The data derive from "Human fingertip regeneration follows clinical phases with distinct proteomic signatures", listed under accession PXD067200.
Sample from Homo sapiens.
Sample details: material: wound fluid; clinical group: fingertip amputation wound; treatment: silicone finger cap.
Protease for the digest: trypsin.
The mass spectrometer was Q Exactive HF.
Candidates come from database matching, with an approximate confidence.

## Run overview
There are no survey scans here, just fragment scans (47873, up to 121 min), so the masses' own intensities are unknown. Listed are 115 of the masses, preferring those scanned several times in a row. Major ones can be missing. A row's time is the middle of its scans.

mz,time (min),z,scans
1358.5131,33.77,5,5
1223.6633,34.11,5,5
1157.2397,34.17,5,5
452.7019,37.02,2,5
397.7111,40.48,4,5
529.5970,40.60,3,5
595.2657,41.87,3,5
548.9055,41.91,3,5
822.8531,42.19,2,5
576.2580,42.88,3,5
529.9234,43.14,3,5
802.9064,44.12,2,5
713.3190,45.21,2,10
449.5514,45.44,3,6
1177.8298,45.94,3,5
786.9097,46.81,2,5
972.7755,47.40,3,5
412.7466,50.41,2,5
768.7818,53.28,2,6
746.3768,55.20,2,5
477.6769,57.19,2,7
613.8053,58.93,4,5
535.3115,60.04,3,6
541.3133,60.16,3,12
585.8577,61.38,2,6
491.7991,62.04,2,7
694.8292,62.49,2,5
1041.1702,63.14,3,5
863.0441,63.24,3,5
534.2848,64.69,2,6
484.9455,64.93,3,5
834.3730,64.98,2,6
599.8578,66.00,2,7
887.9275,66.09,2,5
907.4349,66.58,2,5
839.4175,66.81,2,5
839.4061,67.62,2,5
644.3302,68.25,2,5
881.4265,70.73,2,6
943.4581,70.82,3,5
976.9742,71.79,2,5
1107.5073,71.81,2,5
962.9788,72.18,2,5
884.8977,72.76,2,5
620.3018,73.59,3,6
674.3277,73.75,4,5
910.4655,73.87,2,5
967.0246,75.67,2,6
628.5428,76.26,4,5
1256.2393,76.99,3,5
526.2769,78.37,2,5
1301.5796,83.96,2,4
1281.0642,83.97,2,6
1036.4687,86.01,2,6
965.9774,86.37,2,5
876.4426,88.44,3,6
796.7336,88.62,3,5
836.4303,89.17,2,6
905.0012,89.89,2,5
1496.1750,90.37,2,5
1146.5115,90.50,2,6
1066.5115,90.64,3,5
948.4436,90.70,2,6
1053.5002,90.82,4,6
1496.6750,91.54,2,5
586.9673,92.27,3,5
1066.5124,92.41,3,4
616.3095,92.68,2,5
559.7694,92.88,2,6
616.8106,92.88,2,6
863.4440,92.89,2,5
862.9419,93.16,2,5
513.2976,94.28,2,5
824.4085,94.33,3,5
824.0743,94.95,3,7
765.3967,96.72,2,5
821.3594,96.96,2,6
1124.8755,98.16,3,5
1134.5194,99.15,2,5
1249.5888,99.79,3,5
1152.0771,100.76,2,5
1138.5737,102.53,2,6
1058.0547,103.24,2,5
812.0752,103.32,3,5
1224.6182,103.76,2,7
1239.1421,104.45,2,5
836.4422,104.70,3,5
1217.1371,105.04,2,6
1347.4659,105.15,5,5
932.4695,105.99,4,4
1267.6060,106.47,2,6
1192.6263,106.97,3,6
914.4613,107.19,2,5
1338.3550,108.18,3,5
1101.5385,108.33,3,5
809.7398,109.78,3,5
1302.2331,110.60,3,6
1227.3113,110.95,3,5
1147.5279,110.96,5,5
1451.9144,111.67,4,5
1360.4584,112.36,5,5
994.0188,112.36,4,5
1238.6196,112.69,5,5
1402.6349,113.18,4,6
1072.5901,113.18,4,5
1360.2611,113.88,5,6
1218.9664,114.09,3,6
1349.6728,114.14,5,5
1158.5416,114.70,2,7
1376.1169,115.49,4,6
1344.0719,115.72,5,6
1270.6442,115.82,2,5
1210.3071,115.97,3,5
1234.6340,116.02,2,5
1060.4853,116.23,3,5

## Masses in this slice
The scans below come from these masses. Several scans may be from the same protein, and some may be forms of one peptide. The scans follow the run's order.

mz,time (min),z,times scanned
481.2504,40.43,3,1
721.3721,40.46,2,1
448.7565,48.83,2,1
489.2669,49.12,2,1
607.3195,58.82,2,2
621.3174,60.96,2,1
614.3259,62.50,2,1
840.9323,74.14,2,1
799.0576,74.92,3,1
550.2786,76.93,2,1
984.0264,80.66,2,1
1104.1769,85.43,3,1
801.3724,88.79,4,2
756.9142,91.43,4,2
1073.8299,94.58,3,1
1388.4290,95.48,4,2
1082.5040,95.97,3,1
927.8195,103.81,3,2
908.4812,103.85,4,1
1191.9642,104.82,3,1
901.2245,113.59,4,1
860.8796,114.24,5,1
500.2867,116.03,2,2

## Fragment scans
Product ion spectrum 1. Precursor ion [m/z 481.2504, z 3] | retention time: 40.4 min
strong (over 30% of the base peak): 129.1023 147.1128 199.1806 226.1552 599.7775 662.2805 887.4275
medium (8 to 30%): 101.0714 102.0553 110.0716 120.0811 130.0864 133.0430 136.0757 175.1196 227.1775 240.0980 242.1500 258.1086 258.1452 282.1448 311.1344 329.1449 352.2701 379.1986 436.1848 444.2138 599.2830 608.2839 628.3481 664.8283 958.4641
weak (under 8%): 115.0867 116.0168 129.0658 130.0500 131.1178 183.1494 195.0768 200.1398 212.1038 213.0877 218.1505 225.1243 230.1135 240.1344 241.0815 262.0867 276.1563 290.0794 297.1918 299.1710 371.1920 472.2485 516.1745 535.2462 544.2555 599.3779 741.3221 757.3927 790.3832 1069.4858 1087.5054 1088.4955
Call: LIQEAPKPEC[+57.0215]EK, 0.99
Fragment assignments: 101.0714 (Imm-Q) | 102.0553 (Imm-E) | 129.1023 (y1-H2O) | 130.0864 (y1-NH3) | 133.0430 (Imm-C(cam)) | 147.1128 (y1) | 199.1806 (a2) | 226.1552 (internal PK) | 227.1775 (b2) | 230.1135 (internal QE-CO) | 240.0980 (internal QE-H2O) | 242.1500 (internal IQ) | 258.1086 (internal QE) | 258.1452 (y2-H2O) | 262.0867 (internal EC[+57.0215]-CO) | 276.1563 (y2) | 290.0794 (internal EC[+57.0215]) | 297.1918 (internal APK) | 311.1344 (internal QEA-H2O) | 329.1449 (internal QEA) | 371.1920 (internal IQE) | 436.1848 (y3) | 444.2138 (y7++) | 516.1745 (internal PEC[+57.0215]E) | 535.2462 (y9-H2O++) | 544.2555 (y9++) | 599.2830 (y10-H2O++) | 599.7775 (y10-NH3++) | 608.2839 (y10++) | 662.2805 (y5) | 664.8283 (y11++) | 741.3221 (internal PKPEC[+57.0215]E) | 790.3832 (y6) | 887.4275 (y7) | 958.4641 (y8) | 1069.4858 (y9-H2O) | 1087.5054 (y9)

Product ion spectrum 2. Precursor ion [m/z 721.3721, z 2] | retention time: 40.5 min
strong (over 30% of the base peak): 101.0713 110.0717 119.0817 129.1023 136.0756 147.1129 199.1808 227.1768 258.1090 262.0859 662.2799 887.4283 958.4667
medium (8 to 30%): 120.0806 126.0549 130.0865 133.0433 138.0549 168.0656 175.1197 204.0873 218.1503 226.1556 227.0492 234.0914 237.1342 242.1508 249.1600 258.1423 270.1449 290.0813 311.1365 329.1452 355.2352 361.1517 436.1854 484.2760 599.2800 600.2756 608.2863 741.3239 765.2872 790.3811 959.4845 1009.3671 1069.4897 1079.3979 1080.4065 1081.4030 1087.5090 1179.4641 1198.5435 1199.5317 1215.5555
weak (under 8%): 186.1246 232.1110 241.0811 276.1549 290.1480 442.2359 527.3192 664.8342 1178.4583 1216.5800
Same neutral mass as scan 1, in a different charge state and at about the same time. Recurring here: scan 1's y3, y5, y6, y7, y8, y9, y10++ and y11++.
Call: LIQEAPKPEC[+57.0215]EK, 0.99
Fragment assignments: 101.0713 (Imm-Q) | 129.1023 (y1-H2O) | 130.0865 (y1-NH3) | 133.0433 (Imm-C(cam)) | 147.1129 (y1) | 199.1808 (a2) | 226.1556 (internal PK) | 227.1768 (b2) | 242.1508 (internal IQ) | 258.1090 (internal QE) | 258.1423 (y2-H2O) | 262.0859 (internal EC[+57.0215]-CO) | 276.1549 (y2) | 290.0813 (internal EC[+57.0215]) | 311.1365 (internal QEA-H2O) | 329.1452 (internal QEA) | 355.2352 (b3) | 436.1854 (y3) | 484.2760 (b4) | 599.2800 (y10-H2O++) | 608.2863 (y10++) | 662.2799 (y5) | 664.8342 (y11++) | 741.3239 (internal PKPEC[+57.0215]E) | 790.3811 (y6) | 887.4283 (y7) | 958.4667 (y8) | 1069.4897 (y9-H2O) | 1087.5090 (y9) | 1198.5435 (y10-NH3) | 1215.5555 (y10)

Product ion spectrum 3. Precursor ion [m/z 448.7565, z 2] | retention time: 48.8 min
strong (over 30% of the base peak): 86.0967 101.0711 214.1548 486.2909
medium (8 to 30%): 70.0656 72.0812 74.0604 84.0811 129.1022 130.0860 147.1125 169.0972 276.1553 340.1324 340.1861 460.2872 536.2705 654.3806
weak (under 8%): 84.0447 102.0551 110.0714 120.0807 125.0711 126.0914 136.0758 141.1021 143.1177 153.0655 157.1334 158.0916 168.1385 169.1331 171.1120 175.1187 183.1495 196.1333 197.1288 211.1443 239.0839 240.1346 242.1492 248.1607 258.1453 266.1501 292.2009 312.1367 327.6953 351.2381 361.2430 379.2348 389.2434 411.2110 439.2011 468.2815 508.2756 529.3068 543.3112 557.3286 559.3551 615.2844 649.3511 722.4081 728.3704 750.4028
Call: LPAEPLEK, 0.45; or ITYGTITK, 0.15
The evidence is split between these peptides.
Fragment assignments under the best match: 70.0656 (Imm-P) | 84.0447 (Imm-E-H2O) | 84.0811 (Imm-K-NH3) | 86.0967 (Imm-L/I) | 102.0551 (Imm-E) | 129.1022 (y1-H2O) | 130.0860 (y1-NH3) | 147.1125 (y1) | 183.1495 (a2) | 211.1443 (b2) | 258.1453 (y2-H2O) | 276.1553 (y2) | 340.1861 (internal EPL) | 389.2434 (y3) | 468.2815 (y4-H2O) | 486.2909 (y4) | 508.2756 (b5) | 722.4081 (a7) | 750.4028 (b7)

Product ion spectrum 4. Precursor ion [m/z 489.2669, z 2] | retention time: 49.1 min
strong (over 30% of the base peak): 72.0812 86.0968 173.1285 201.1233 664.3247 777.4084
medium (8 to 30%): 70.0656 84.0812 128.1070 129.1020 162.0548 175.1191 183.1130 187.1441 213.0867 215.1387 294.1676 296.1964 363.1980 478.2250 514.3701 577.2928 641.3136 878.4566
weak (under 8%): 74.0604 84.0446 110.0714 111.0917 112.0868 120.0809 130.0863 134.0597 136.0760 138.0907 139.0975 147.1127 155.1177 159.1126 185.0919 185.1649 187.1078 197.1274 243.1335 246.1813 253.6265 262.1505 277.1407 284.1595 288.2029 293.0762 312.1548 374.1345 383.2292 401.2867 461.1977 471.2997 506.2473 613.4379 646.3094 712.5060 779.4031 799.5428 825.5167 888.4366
Call: VTISVDTSR, 0.99
Fragment assignments: 72.0812 (Imm-V) | 74.0604 (Imm-T) | 86.0968 (Imm-L/I) | 112.0868 (Imm-R-NH3) | 159.1126 (internal SV-CO) | 173.1285 (a2) | 175.1191 (y1) | 183.1130 (b2-H2O) | 187.1078 (internal SV) | 187.1441 (internal TI-CO) | 197.1274 (internal TI-H2O) | 201.1233 (b2) | 215.1387 (internal TI) | 262.1505 (y2) | 296.1964 (b3-H2O) | 363.1980 (y3) | 383.2292 (b4-H2O) | 461.1977 (y4-NH3) | 478.2250 (y4) | 577.2928 (y5) | 646.3094 (y6-H2O) | 664.3247 (y6) | 777.4084 (y7) | 878.4566 (y8)

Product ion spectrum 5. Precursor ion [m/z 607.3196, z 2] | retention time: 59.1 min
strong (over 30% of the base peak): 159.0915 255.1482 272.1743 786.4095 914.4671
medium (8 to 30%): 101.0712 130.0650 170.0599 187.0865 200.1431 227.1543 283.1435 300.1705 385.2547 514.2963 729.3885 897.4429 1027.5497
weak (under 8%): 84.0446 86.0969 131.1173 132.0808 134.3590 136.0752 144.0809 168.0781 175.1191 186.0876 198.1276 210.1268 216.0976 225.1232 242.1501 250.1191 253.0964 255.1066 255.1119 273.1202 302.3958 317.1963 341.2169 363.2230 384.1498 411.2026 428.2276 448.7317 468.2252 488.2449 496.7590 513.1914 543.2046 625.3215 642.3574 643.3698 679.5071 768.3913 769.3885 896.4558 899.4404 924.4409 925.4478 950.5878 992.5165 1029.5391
Call: WLQGSQELPR, 0.99
Fragment assignments: 84.0446 (Imm-E-H2O) | 86.0969 (Imm-L/I) | 101.0712 (Imm-Q) | 159.0915 (Imm-W) | 175.1191 (y1) | 186.0876 (internal QG) | 216.0976 (internal SQ) | 242.1501 (internal LQ) | 255.1066 (internal QGS-H2O) | 255.1482 (y2-NH3) | 272.1743 (y2) | 273.1202 (internal QGS) | 300.1705 (b2) | 385.2547 (y3) | 411.2026 (b3-NH3) | 428.2276 (b3) | 448.7317 (y8-H2O++) | 468.2252 (b4-NH3) | 514.2963 (y4) | 625.3215 (y5-NH3) | 642.3574 (y5) | 729.3885 (y6) | 768.3913 (y7-H2O) | 769.3885 (y7-NH3) | 786.4095 (y7) | 896.4558 (y8-H2O) | 897.4429 (y8-NH3) | 914.4671 (y8) | 925.4478 (b8-NH3) | 1027.5497 (y9)

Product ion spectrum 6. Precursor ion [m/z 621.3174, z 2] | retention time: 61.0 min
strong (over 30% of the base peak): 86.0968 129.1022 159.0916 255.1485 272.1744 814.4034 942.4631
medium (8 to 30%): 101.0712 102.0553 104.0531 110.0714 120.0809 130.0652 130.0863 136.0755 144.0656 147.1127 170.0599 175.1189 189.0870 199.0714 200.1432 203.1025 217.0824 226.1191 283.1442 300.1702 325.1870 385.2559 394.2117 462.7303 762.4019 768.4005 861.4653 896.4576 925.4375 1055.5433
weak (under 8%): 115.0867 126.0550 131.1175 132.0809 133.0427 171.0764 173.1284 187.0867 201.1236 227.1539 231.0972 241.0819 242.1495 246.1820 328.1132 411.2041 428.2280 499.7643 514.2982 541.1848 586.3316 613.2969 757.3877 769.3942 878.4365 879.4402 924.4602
Relative to scan 5, the neutral mass is about 28.00 Da heavier. The peaks in common include that scan's b2, b3, y1, y2, y3 and y4. Shifted by that mass: scan 5's y6 to 757.3877, y7 to 814.4034, y8 to 942.4631, y9 to 1055.5433.
Call: WLQGS[+27.9949]QELPR, 0.85
Fragment assignments: 86.0968 (Imm-L/I) | 101.0712 (Imm-Q) | 102.0553 (Imm-E) | 159.0916 (Imm-W) | 175.1189 (y1) | 242.1495 (internal LQ) | 255.1485 (y2-NH3) | 272.1744 (y2) | 300.1702 (b2) | 385.2559 (y3) | 411.2041 (b3-NH3) | 428.2280 (b3) | 462.7303 (y8-H2O++) | 514.2982 (y4) | 757.3877 (y6) | 814.4034 (y7) | 924.4602 (y8-H2O) | 925.4375 (y8-NH3) | 942.4631 (y8) | 1055.5433 (y9)

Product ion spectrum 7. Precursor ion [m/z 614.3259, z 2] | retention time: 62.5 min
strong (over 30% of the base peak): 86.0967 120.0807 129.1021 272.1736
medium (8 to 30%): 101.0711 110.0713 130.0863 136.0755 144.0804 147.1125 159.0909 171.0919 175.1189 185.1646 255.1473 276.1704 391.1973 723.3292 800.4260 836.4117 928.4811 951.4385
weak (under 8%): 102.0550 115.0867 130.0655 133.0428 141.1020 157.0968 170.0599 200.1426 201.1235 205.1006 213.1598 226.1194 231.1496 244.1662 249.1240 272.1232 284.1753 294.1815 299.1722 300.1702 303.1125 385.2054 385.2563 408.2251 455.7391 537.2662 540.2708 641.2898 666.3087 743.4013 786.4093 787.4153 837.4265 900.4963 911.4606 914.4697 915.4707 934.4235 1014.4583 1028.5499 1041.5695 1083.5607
Relative to scan 5, this peptide measures about 14.01 Da heavier. The peaks in common include that scan's b2, y1, y2 and y3. Shifted by that mass: that scan's y6 to 743.4013, y7 to 800.4260, y8 to 928.4811, y9 to 1041.5695.
Call: WLQGSQE[+14.0157]LPR, 0.85
Fragment assignments: 86.0967 (Imm-L/I) | 101.0711 (Imm-Q) | 159.0909 (Imm-W) | 175.1189 (y1) | 255.1473 (y2-NH3) | 272.1736 (y2) | 299.1722 (internal LQG) | 300.1702 (b2) | 385.2054 (internal QE[+14.0157]L) | 385.2563 (y3) | 455.7391 (y8-H2O++) | 743.4013 (y6) | 800.4260 (y7) | 911.4606 (y8-NH3) | 928.4811 (y8) | 1041.5695 (y9)

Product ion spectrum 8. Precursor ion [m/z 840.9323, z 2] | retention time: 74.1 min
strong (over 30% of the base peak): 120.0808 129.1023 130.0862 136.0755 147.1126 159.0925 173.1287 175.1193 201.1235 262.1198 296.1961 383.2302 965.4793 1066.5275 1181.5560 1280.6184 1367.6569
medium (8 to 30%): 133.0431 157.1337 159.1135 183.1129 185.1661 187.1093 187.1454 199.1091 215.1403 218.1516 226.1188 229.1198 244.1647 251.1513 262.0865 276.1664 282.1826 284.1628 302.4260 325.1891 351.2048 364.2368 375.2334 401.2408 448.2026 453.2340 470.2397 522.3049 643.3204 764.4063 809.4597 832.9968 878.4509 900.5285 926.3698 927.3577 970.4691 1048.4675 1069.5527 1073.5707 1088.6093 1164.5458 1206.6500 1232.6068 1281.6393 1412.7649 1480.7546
Relative to scan 4, this peptide measures about 703.33 Da heavier. Recurring here: scan 4's b2. Shifted by that mass: that scan's y1 to 878.4509 (y7 here), y2 to 965.4793 (y8 here), y3 to 1066.5275 (y9 here), y4 to 1181.5560 (y10 here), y5 to 1280.6184 (y11 here).
Call: VTISVDTSRNQFSLN, 0.98
Fragment assignments: 120.0808 (Imm-F) | 173.1287 (a2) | 183.1129 (b2-H2O) | 201.1235 (b2) | 229.1198 (y2-NH3) | 296.1961 (b3-H2O) | 383.2302 (b4-H2O) | 401.2408 (b4) | 878.4509 (y7) | 965.4793 (y8) | 1066.5275 (y9) | 1073.5707 (b10) | 1181.5560 (y10) | 1280.6184 (y11) | 1367.6569 (y12) | 1480.7546 (y13)

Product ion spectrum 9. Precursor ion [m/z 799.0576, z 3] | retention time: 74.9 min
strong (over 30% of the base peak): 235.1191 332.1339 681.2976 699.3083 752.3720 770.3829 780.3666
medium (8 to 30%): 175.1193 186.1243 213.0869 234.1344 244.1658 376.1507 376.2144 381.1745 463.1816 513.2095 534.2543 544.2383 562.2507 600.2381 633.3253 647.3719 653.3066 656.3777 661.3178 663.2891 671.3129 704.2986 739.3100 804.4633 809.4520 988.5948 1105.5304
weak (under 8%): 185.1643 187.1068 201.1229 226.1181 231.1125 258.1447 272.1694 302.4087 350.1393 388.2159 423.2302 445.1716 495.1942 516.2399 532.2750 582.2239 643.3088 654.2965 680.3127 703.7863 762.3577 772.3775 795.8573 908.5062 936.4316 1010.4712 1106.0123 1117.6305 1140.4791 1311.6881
Call: no reliable match

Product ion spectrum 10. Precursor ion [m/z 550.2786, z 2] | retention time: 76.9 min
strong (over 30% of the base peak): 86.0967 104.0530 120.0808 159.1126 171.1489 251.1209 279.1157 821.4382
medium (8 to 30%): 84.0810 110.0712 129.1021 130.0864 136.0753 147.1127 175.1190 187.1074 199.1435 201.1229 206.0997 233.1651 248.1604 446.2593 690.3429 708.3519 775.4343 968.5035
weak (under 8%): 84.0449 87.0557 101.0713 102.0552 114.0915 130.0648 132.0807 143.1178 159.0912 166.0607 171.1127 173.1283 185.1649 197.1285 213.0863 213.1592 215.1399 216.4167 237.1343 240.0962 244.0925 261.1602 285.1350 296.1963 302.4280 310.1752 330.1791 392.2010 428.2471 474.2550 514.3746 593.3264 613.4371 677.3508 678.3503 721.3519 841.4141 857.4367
Call: MFLS[+27.9949]FPTTK, 0.90
Fragment assignments: 84.0810 (Imm-K-NH3) | 86.0967 (Imm-L/I) | 104.0530 (Imm-M) | 120.0808 (Imm-F) | 129.1021 (y1-H2O) | 130.0864 (y1-NH3) | 147.1127 (y1) | 233.1651 (internal FL-CO) | 248.1604 (y2) | 251.1209 (a2) | 261.1602 (internal FL) | 279.1157 (b2) | 392.2010 (b3) | 428.2471 (y4-H2O) | 446.2593 (y4) | 593.3264 (y5) | 690.3429 (y6-H2O) | 708.3519 (y6) | 821.4382 (y7) | 968.5035 (y8)

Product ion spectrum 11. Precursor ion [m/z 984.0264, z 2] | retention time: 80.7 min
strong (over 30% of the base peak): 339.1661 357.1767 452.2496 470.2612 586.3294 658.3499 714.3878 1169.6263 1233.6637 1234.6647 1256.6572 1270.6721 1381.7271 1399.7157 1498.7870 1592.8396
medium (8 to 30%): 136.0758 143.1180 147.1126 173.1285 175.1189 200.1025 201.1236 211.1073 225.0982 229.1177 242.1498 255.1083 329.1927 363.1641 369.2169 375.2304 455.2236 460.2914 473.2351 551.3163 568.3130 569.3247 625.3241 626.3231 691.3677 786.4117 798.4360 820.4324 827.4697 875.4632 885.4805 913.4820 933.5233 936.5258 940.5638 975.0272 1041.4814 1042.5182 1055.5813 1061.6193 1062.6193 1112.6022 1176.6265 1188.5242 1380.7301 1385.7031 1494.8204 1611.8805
Call: EVQLVE[+57.0215]TGGGLIQPGGSLR, 0.70
Fragment assignments: 175.1189 (y1) | 201.1236 (a2) | 211.1073 (b2-H2O) | 229.1177 (b2) | 242.1498 (internal QL) | 339.1661 (b3-H2O) | 357.1767 (b3) | 375.2304 (y3) | 452.2496 (b4-H2O) | 470.2612 (b4) | 551.3163 (b5-H2O) | 568.3130 (y6-H2O) | 569.3247 (b5) | 586.3294 (y6) | 714.3878 (y7) | 827.4697 (y8) | 940.5638 (y9) | 975.0272 (precursor-H2O++) | 1380.7301 (y14-H2O) | 1381.7271 (b13) | 1592.8396 (b16)

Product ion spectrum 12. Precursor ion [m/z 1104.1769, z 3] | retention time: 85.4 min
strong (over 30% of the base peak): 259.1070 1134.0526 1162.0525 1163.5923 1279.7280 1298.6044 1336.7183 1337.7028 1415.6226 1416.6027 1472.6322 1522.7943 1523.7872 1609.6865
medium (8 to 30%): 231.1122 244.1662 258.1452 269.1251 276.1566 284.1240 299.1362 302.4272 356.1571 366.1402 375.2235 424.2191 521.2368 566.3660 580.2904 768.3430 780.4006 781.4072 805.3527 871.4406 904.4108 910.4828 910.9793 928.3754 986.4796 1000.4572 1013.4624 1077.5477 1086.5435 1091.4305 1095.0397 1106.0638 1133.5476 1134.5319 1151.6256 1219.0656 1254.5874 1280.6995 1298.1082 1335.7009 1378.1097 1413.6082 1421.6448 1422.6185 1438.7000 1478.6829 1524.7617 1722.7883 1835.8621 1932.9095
Call: SLGPNSC[+57.0215]SANGPGLYLIHGPNLYC[+57.0215]YS[+27.9949]DVEK, 0.85
Fragment assignments: 258.1452 (b3) | 269.1251 (internal GPN) | 276.1566 (y2) | 299.1362 (internal PNS) | 356.1571 (internal GPNS) | 375.2235 (y3) | 768.3430 (y6) | 805.3527 (y13++) | 928.3754 (y7) | 1091.4305 (y8) | 1133.5476 (y19++) | 1134.0526 (y19++ isotope) | 1162.0525 (y20++) | 1219.0656 (y21++) | 1254.5874 (y22++) | 1298.1082 (y23++) | 1298.6044 (y23++ isotope) | 1378.1097 (y24++) | 1415.6226 (y11) | 1421.6448 (y25++) | 1472.6322 (y12) | 1478.6829 (y26++) | 1609.6865 (y13) | 1722.7883 (y14) | 1835.8621 (y15)

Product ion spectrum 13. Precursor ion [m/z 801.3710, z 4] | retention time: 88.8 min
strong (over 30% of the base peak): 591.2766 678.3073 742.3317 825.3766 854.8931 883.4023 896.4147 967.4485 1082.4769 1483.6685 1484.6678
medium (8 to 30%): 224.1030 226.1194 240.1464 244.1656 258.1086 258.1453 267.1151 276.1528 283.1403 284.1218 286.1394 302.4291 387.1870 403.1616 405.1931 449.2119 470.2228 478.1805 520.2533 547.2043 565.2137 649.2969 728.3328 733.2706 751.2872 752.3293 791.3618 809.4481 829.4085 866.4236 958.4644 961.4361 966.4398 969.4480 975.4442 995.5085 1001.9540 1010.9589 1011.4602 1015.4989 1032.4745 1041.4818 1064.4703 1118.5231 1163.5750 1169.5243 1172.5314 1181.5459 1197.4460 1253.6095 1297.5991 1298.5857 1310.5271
Call: DGWHSWPIAHQ[-17.0265]WPQGPSAVDAAFSWEEK, 0.35
Fragment assignments: 226.1194 (internal PQ) | 258.1086 (internal DAA) | 258.1453 (y2-H2O) | 276.1528 (y2) | 283.1403 (internal PQG) | 286.1394 (internal AVD) | 387.1870 (y3-H2O) | 403.1616 (internal SWE) | 405.1931 (y3) | 470.2228 (internal PSAVD) | 478.1805 (b4-H2O) | 565.2137 (b5-H2O) | 591.2766 (y4) | 678.3073 (y5) | 751.2872 (b6-H2O) | 791.3618 (b13++) | 825.3766 (y6) | 896.4147 (y7) | 961.4361 (b8-H2O) | 967.4485 (y8) | 1011.4602 (b18++) | 1032.4745 (b9-H2O) | 1064.4703 (y9-H2O) | 1082.4769 (y9) | 1118.5231 (b20++) | 1169.5243 (b10-H2O) | 1181.5459 (y10) | 1297.5991 (b24-H2O++) | 1298.5857 (b11) | 1484.6678 (b12)

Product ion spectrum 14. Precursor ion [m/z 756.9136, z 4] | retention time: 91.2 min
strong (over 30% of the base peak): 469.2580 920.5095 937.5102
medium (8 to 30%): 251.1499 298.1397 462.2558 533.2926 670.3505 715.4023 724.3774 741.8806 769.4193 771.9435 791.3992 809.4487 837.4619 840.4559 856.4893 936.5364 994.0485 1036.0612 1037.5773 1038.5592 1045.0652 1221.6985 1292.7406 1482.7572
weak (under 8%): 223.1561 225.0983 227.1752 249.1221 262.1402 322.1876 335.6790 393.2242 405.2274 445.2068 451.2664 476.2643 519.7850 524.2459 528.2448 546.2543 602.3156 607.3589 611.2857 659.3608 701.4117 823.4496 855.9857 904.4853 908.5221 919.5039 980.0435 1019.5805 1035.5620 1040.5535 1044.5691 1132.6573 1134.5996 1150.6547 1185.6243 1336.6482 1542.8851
Call: LLSHC[+57.0215]LLVTLAAHLPAEFTPAVHASLDK, 0.99
Fragment assignments: 223.1561 (internal HL-CO) | 225.0983 (internal SH) | 227.1752 (b2) | 249.1221 (internal FT) | 251.1499 (internal HL) | 262.1402 (y2) | 298.1397 (internal PAE) | 322.1876 (internal AHL) | 335.6790 (y6++) | 393.2242 (internal LAAH) | 405.2274 (internal PAVH) | 445.2068 (internal PAEF) | 451.2664 (b4) | 462.2558 (y4) | 469.2580 (y9++) | 476.2643 (internal PAVHA) | 519.7850 (y10++) | 533.2926 (y5) | 546.2543 (internal PAEFT) | 670.3505 (y6) | 715.4023 (b13++) | 724.3774 (b6) | 741.8806 (y14++) | 769.4193 (y7) | 771.9435 (b14++) | 837.4619 (b7) | 840.4559 (y8) | 855.9857 (b16++) | 856.4893 (b16++ isotope) | 904.4853 (y25+++) | 919.5039 (y9-H2O) | 920.5095 (b17++) | 936.5364 (b8) | 937.5102 (y9) | 994.0485 (b18++) | 1019.5805 (b9-H2O) | 1035.5620 (b19-H2O++) | 1036.0612 (y20-H2O++) | 1037.5773 (b9) | 1038.5592 (y10) | 1044.5691 (b19++) | 1045.0652 (y20++) | 1132.6573 (b10-H2O) | 1150.6547 (b10) | 1185.6243 (y11) | 1221.6985 (b11) | 1292.7406 (b12) | 1482.7572 (y14) | 1542.8851 (b14)

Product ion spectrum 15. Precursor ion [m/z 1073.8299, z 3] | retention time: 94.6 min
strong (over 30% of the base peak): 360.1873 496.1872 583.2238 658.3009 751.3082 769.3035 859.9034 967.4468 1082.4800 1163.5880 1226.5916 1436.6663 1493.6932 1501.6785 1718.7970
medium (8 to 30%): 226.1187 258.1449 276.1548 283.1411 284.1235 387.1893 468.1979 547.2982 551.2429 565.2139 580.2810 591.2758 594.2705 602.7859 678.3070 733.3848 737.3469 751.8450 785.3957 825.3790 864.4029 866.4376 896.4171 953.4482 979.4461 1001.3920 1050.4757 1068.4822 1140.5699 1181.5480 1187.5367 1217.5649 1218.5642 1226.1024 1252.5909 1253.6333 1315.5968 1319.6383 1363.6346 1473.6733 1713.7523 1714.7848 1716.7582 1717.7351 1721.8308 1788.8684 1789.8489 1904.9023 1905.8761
Call: DGWHSWPIAHQWPQGPSAVDAAFSWEEK, 0.99
Fragment assignments: 226.1187 (internal PQ) | 258.1449 (y2-H2O) | 276.1548 (y2) | 283.1411 (internal PQG) | 387.1893 (y3-H2O) | 468.1979 (a4) | 496.1872 (b4) | 547.2982 (internal PIAHQ) | 565.2139 (b5-H2O) | 583.2238 (b5) | 591.2758 (y4) | 594.2705 (b10++) | 658.3009 (b11++) | 678.3070 (y5) | 769.3035 (b6) | 825.3790 (y6) | 859.9034 (y16++) | 896.4171 (y7) | 967.4468 (y8) | 979.4461 (b8) | 1050.4757 (b9) | 1082.4800 (y9) | 1181.5480 (y10) | 1187.5367 (b10) | 1217.5649 (y22-NH3++) | 1226.1024 (y22++) | 1252.5909 (y11) | 1315.5968 (b11) | 1436.6663 (y13) | 1473.6733 (a12) | 1493.6932 (y14) | 1501.6785 (b12) | 1718.7970 (y16) | 1904.9023 (y17)

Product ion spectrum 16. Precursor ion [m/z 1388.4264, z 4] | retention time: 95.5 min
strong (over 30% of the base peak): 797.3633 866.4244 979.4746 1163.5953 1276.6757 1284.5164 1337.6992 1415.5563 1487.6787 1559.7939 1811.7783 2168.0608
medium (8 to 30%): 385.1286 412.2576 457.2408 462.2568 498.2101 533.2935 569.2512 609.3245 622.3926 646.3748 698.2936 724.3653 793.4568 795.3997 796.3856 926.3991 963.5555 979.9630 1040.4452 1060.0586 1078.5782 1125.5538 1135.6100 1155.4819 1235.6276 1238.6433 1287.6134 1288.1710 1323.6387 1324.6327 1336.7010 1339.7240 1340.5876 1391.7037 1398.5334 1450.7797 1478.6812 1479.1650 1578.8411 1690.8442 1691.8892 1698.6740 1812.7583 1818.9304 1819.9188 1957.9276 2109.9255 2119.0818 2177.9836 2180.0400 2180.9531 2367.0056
Call: none found

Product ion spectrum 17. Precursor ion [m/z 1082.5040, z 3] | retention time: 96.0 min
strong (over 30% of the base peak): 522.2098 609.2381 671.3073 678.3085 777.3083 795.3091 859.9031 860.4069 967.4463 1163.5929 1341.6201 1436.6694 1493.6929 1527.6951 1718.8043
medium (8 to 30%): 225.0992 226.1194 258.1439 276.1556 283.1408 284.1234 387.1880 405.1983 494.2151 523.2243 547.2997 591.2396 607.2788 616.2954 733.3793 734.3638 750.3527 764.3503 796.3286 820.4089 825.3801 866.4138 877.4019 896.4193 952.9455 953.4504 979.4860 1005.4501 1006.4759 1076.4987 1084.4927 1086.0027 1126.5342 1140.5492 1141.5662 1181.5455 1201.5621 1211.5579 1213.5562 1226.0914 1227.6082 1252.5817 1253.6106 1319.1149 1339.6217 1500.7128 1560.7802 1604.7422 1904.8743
Against scan 15, the neutral mass is about 26.02 Da heavier. Recurring here: scan 15's y10, y11, y13, y14, y16, y16++, y17 and y22++. Shifted by that mass: that scan's b4 to 522.2098, b5 to 609.2381, b6 to 795.3091, b8 to 1005.4501, b9 to 1076.4987.
Call: [+26.0157]-DGWHSWPIAHQWPQGPSAVDAAFSWEEK, 0.85
Fragment assignments: 225.0992 (internal HS) | 226.1194 (internal PQ) | 258.1439 (y2-H2O) | 276.1556 (y2) | 283.1408 (internal PQG) | 387.1880 (y3-H2O) | 405.1983 (y3) | 494.2151 (a4) | 522.2098 (b4) | 547.2997 (internal PIAHQ) | 591.2396 (b5-H2O) | 607.2788 (b10++) | 609.2381 (b5) | 671.3073 (b11++) | 678.3085 (y5) | 733.3793 (internal PIAHQW) | 764.3503 (b12++) | 777.3083 (b6-H2O) | 795.3091 (b6) | 825.3801 (y6) | 859.9031 (y16++) | 860.4069 (y16++ isotope) | 896.4193 (y7) | 952.9455 (y17++) | 953.4504 (y17++ isotope) | 967.4463 (y8) | 1005.4501 (b8) | 1076.4987 (b9) | 1181.5455 (y10) | 1213.5562 (b10) | 1226.0914 (y22++) | 1252.5817 (y11) | 1319.1149 (y23++) | 1339.6217 (y12) | 1341.6201 (b11) | 1436.6694 (y13) | 1493.6929 (y14) | 1527.6951 (b12) | 1604.7422 (y15-NH3) | 1718.8043 (y16) | 1904.8743 (y17)

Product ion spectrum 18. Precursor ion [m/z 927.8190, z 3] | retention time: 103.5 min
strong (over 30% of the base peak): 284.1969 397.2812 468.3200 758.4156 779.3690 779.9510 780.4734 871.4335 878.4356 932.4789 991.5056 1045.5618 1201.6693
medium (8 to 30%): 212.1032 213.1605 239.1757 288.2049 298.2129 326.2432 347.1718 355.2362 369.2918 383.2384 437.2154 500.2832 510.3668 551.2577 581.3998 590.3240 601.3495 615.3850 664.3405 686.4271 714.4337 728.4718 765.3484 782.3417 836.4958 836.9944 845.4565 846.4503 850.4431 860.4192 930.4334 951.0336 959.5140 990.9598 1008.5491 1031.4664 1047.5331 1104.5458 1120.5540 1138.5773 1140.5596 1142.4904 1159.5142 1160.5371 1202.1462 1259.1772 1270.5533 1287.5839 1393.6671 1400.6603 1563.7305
Call: no reliable match

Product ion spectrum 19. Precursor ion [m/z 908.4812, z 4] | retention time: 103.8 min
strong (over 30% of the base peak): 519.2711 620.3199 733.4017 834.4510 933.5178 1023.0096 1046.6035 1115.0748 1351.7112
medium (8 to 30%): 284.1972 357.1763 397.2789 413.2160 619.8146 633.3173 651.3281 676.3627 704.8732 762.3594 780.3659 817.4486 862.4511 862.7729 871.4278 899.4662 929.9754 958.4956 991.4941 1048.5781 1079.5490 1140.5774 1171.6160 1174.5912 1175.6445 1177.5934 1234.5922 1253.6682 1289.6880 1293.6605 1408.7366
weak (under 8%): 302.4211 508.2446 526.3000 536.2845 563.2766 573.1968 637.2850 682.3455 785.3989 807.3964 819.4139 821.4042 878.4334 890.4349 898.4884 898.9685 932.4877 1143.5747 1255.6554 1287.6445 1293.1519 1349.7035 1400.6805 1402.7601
Call: SGNTFRPEVHLLPPPSEE[+57.0215]LALNELVTLTC[+57.0215]LAR, 0.35; or SGNTFRPEVHLLPPPSE[+57.0215]ELALNELVTLTC[+57.0215]LAR, 0.05
Too few site-determining ions to place the modification firmly.
Fragment assignments under the best match: 357.1763 (internal LNE) | 519.2711 (y4) | 563.2766 (b10++) | 619.8146 (b11++) | 620.3199 (y5) | 676.3627 (b12++) | 682.3455 (b18+++) | 733.4017 (y6) | 819.4139 (b22+++) | 834.4510 (y7) | 929.9754 (b17++) | 933.5178 (y8) | 1023.0096 (b18++) | 1046.6035 (y9) | 1079.5490 (b19++) | 1115.0748 (b20++) | 1171.6160 (b21++) | 1175.6445 (y10) | 1253.6682 (y22++) | 1289.6880 (y11) | 1293.1519 (b23++) | 1293.6605 (b23++ isotope) | 1349.7035 (b24++) | 1351.7112 (b12) | 1402.7601 (y12)

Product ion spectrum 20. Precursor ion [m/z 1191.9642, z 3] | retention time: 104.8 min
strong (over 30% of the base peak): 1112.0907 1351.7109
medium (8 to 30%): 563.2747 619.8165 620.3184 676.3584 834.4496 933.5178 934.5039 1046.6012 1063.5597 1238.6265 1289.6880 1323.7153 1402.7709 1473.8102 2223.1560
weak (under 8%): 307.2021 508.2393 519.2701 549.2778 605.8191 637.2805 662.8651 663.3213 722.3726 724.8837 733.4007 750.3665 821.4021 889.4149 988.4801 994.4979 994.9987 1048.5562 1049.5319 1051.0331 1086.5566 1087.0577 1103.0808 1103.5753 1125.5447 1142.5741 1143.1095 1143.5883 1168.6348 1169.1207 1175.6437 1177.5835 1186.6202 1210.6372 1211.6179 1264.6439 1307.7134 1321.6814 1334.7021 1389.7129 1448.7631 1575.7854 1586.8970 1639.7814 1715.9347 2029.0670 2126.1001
Call: SGNTFRPEVHLLPPPSEELALNELVTLTC[+57.0215]LAR, 0.99
Fragment assignments: 508.2393 (internal PPPSE) | 519.2701 (y4) | 563.2747 (b10++) | 619.8165 (b11++) | 620.3184 (y5) | 637.2805 (internal PPPSEE) | 663.3213 (b6) | 676.3584 (b12++) | 724.8837 (b13++) | 733.4007 (y6) | 834.4496 (y7) | 889.4149 (b8) | 933.5178 (y8) | 988.4801 (b9) | 994.4979 (b18++) | 994.9987 (b18++ isotope) | 1046.6012 (y9) | 1051.0331 (b19++) | 1063.5597 (y19++) | 1086.5566 (b20++) | 1087.0577 (b20++ isotope) | 1103.0808 (y20-H2O++) | 1103.5753 (y20-NH3++) | 1112.0907 (y20++) | 1125.5447 (b10) | 1168.6348 (y21++) | 1175.6437 (y10) | 1210.6372 (a11) | 1238.6265 (b11) | 1264.6439 (b23++) | 1289.6880 (y11) | 1323.7153 (a12) | 1351.7109 (b12) | 1402.7709 (y12) | 1448.7631 (b13) | 1473.8102 (y13) | 1586.8970 (y14) | 1715.9347 (y15) | 2029.0670 (y18) | 2126.1001 (y19) | 2223.1560 (y20)

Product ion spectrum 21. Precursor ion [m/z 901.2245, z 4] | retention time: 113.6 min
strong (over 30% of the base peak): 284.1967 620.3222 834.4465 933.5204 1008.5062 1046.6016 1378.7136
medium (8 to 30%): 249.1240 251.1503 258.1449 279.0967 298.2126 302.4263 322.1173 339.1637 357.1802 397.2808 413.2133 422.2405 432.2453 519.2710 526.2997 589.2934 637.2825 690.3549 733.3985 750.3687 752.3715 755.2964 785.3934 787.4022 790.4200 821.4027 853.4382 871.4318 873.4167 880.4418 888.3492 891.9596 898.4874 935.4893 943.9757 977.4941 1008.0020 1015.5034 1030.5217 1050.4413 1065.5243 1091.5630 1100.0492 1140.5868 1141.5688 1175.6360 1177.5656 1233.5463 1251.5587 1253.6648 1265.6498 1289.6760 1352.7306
Call: S[+27.9949]GNTFRPEVHLLPPPSEELALNELVTLTC[+57.0215]LAR, 0.20; or SGNT[+27.9949]FRPEVHLLPPPSEELALNELVTLTC[+57.0215]LAR, 0.15
Too few site-determining ions to place the modification firmly.
Fragment assignments under the best match: 298.2126 (internal LAL) | 519.2710 (y4) | 620.3222 (y5) | 637.2825 (internal PPPSEE) | 690.3549 (b12++) | 733.3985 (y6) | 787.4022 (b14++) | 834.4465 (y7) | 933.5204 (y8) | 943.9757 (b17++) | 1008.5062 (b18++) | 1046.6016 (y9) | 1091.5630 (b20-H2O++) | 1175.6360 (y10) | 1289.6760 (y11)

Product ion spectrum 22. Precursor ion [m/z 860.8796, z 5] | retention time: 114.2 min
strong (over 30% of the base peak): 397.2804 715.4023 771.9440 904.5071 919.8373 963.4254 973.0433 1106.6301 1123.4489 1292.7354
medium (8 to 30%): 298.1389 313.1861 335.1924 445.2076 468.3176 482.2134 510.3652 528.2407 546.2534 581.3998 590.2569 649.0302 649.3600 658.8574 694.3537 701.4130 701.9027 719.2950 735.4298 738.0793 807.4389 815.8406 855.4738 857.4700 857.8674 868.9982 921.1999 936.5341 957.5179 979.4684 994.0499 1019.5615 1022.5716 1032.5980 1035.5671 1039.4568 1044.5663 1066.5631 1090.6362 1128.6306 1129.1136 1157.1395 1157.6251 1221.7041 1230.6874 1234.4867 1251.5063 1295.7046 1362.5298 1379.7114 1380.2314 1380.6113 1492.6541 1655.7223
Call: unidentified

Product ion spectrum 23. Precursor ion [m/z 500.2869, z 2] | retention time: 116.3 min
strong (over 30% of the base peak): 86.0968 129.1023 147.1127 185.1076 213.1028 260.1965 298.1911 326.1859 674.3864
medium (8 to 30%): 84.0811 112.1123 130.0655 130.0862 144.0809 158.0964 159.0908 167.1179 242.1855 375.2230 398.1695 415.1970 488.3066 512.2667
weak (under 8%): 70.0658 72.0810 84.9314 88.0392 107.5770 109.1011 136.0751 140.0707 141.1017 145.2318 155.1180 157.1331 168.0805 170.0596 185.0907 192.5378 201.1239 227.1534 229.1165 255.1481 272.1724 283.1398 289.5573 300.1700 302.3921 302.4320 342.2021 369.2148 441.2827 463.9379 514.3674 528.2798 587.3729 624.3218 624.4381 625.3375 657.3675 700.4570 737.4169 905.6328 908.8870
Call: [+26.0157]-LWWLDLK, 0.85
Fragment assignments: 84.0811 (Imm-K-NH3) | 86.0968 (Imm-L/I) | 88.0392 (Imm-D) | 112.1123 (a1) | 129.1023 (y1-H2O) | 130.0862 (y1-NH3) | 147.1127 (y1) | 159.0908 (Imm-W) | 201.1239 (internal LD-CO) | 229.1165 (internal LD) | 242.1855 (y2-H2O) | 260.1965 (y2) | 298.1911 (a2) | 300.1700 (internal WL) | 326.1859 (b2) | 342.2021 (internal LDL) | 375.2230 (y3) | 415.1970 (internal WLD) | 488.3066 (y4) | 512.2667 (b3) | 528.2798 (internal WLDL) | 674.3864 (y5)

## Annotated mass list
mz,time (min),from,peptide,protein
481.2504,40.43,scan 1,LIQEAPKPEC[+57.0215]EK,C4BPB
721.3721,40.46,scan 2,LIQEAPKPEC[+57.0215]EK,C4BPB
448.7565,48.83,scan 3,LPAEPLEK (only a guess),-
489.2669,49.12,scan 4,VTISVDTSR,Immunoglobulin delta heavy chain (P0DOX3)
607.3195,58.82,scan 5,WLQGSQELPR,Immunoglobulin alpha-2 heavy chain (P0DOX2) (or a close relative)
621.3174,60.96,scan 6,WLQGS[+27.9949]QELPR,Immunoglobulin alpha-2 heavy chain (P0DOX2) (or a close relative)
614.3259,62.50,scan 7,WLQGSQE[+14.0157]LPR,Immunoglobulin alpha-2 heavy chain (P0DOX2) (or a close relative)
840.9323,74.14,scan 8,VTISVDTSRNQFSLN,Immunoglobulin delta heavy chain (P0DOX3)
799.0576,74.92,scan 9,not assigned,-
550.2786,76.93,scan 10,MFLS[+27.9949]FPTTK,HBA1 (or a close relative)
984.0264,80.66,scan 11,EVQLVE[+57.0215]TGGGLIQPGGSLR (uncertain),"Immunoglobulin alpha-2 heavy chain (P0DOX2) (or a close relative), if the peptide is right"
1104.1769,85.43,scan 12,SLGPNSC[+57.0215]SANGPGLYLIHGPNLYC[+57.0215]YS[+27.9949]DVEK,HPX
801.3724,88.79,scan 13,DGWHSWPIAHQ[-17.0265]WPQGPSAVDAAFSWEEK (only a guess),"HPX, if the peptide is right"
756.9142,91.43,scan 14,LLSHC[+57.0215]LLVTLAAHLPAEFTPAVHASLDK,HBA1 (or a close relative)
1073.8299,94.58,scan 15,DGWHSWPIAHQWPQGPSAVDAAFSWEEK,HPX
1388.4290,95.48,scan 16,not assigned,-
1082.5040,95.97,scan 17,[+26.0157]-DGWHSWPIAHQWPQGPSAVDAAFSWEEK,HPX
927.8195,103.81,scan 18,not assigned,-
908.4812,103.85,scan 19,SGNTFRPEVHLLPPPSEE[+57.0215]LALNELVTLTC[+57.0215]LAR (only a guess),"Immunoglobulin alpha-2 heavy chain (P0DOX2) (or a close relative), if the peptide is right"
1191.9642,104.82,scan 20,SGNTFRPEVHLLPPPSEELALNELVTLTC[+57.0215]LAR,Immunoglobulin alpha-2 heavy chain (P0DOX2) (or a close relative)
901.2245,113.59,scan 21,S[+27.9949]GNTFRPEVHLLPPPSEELALNELVTLTC[+57.0215]LAR (only a guess),"Immunoglobulin alpha-2 heavy chain (P0DOX2) (or a close relative), if the peptide is right"
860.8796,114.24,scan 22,not assigned,-
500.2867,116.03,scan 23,[+26.0157]-LWWLDLK,HPX

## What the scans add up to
- Scans 4 and 8: 2 peptides of Immunoglobulin delta heavy chain (P0DOX3). These scans cover residues 69-83 of its 512 residues.
- Scans 5, 6, 7 and 20: 2 peptides of Immunoglobulin alpha-2 heavy chain (P0DOX2). These scans cover residues 324-355 and 366-375 of its 455 residues. Each could also come from a close relative. Scans 11, 19 and 21 may belong here too.
- Scans 10 and 14: 2 peptides of Hemoglobin subunit alpha (HBA1, P69905). These scans cover residues 33-41 and 101-128 of its 142 residues.
- Scans 12, 15, 17 and 23: 3 peptides of Hemopexin (HPX, P02790). These scans cover residues 290-317, 380-386 and 412-441 of its 462 residues. Scan 13 may belong here too.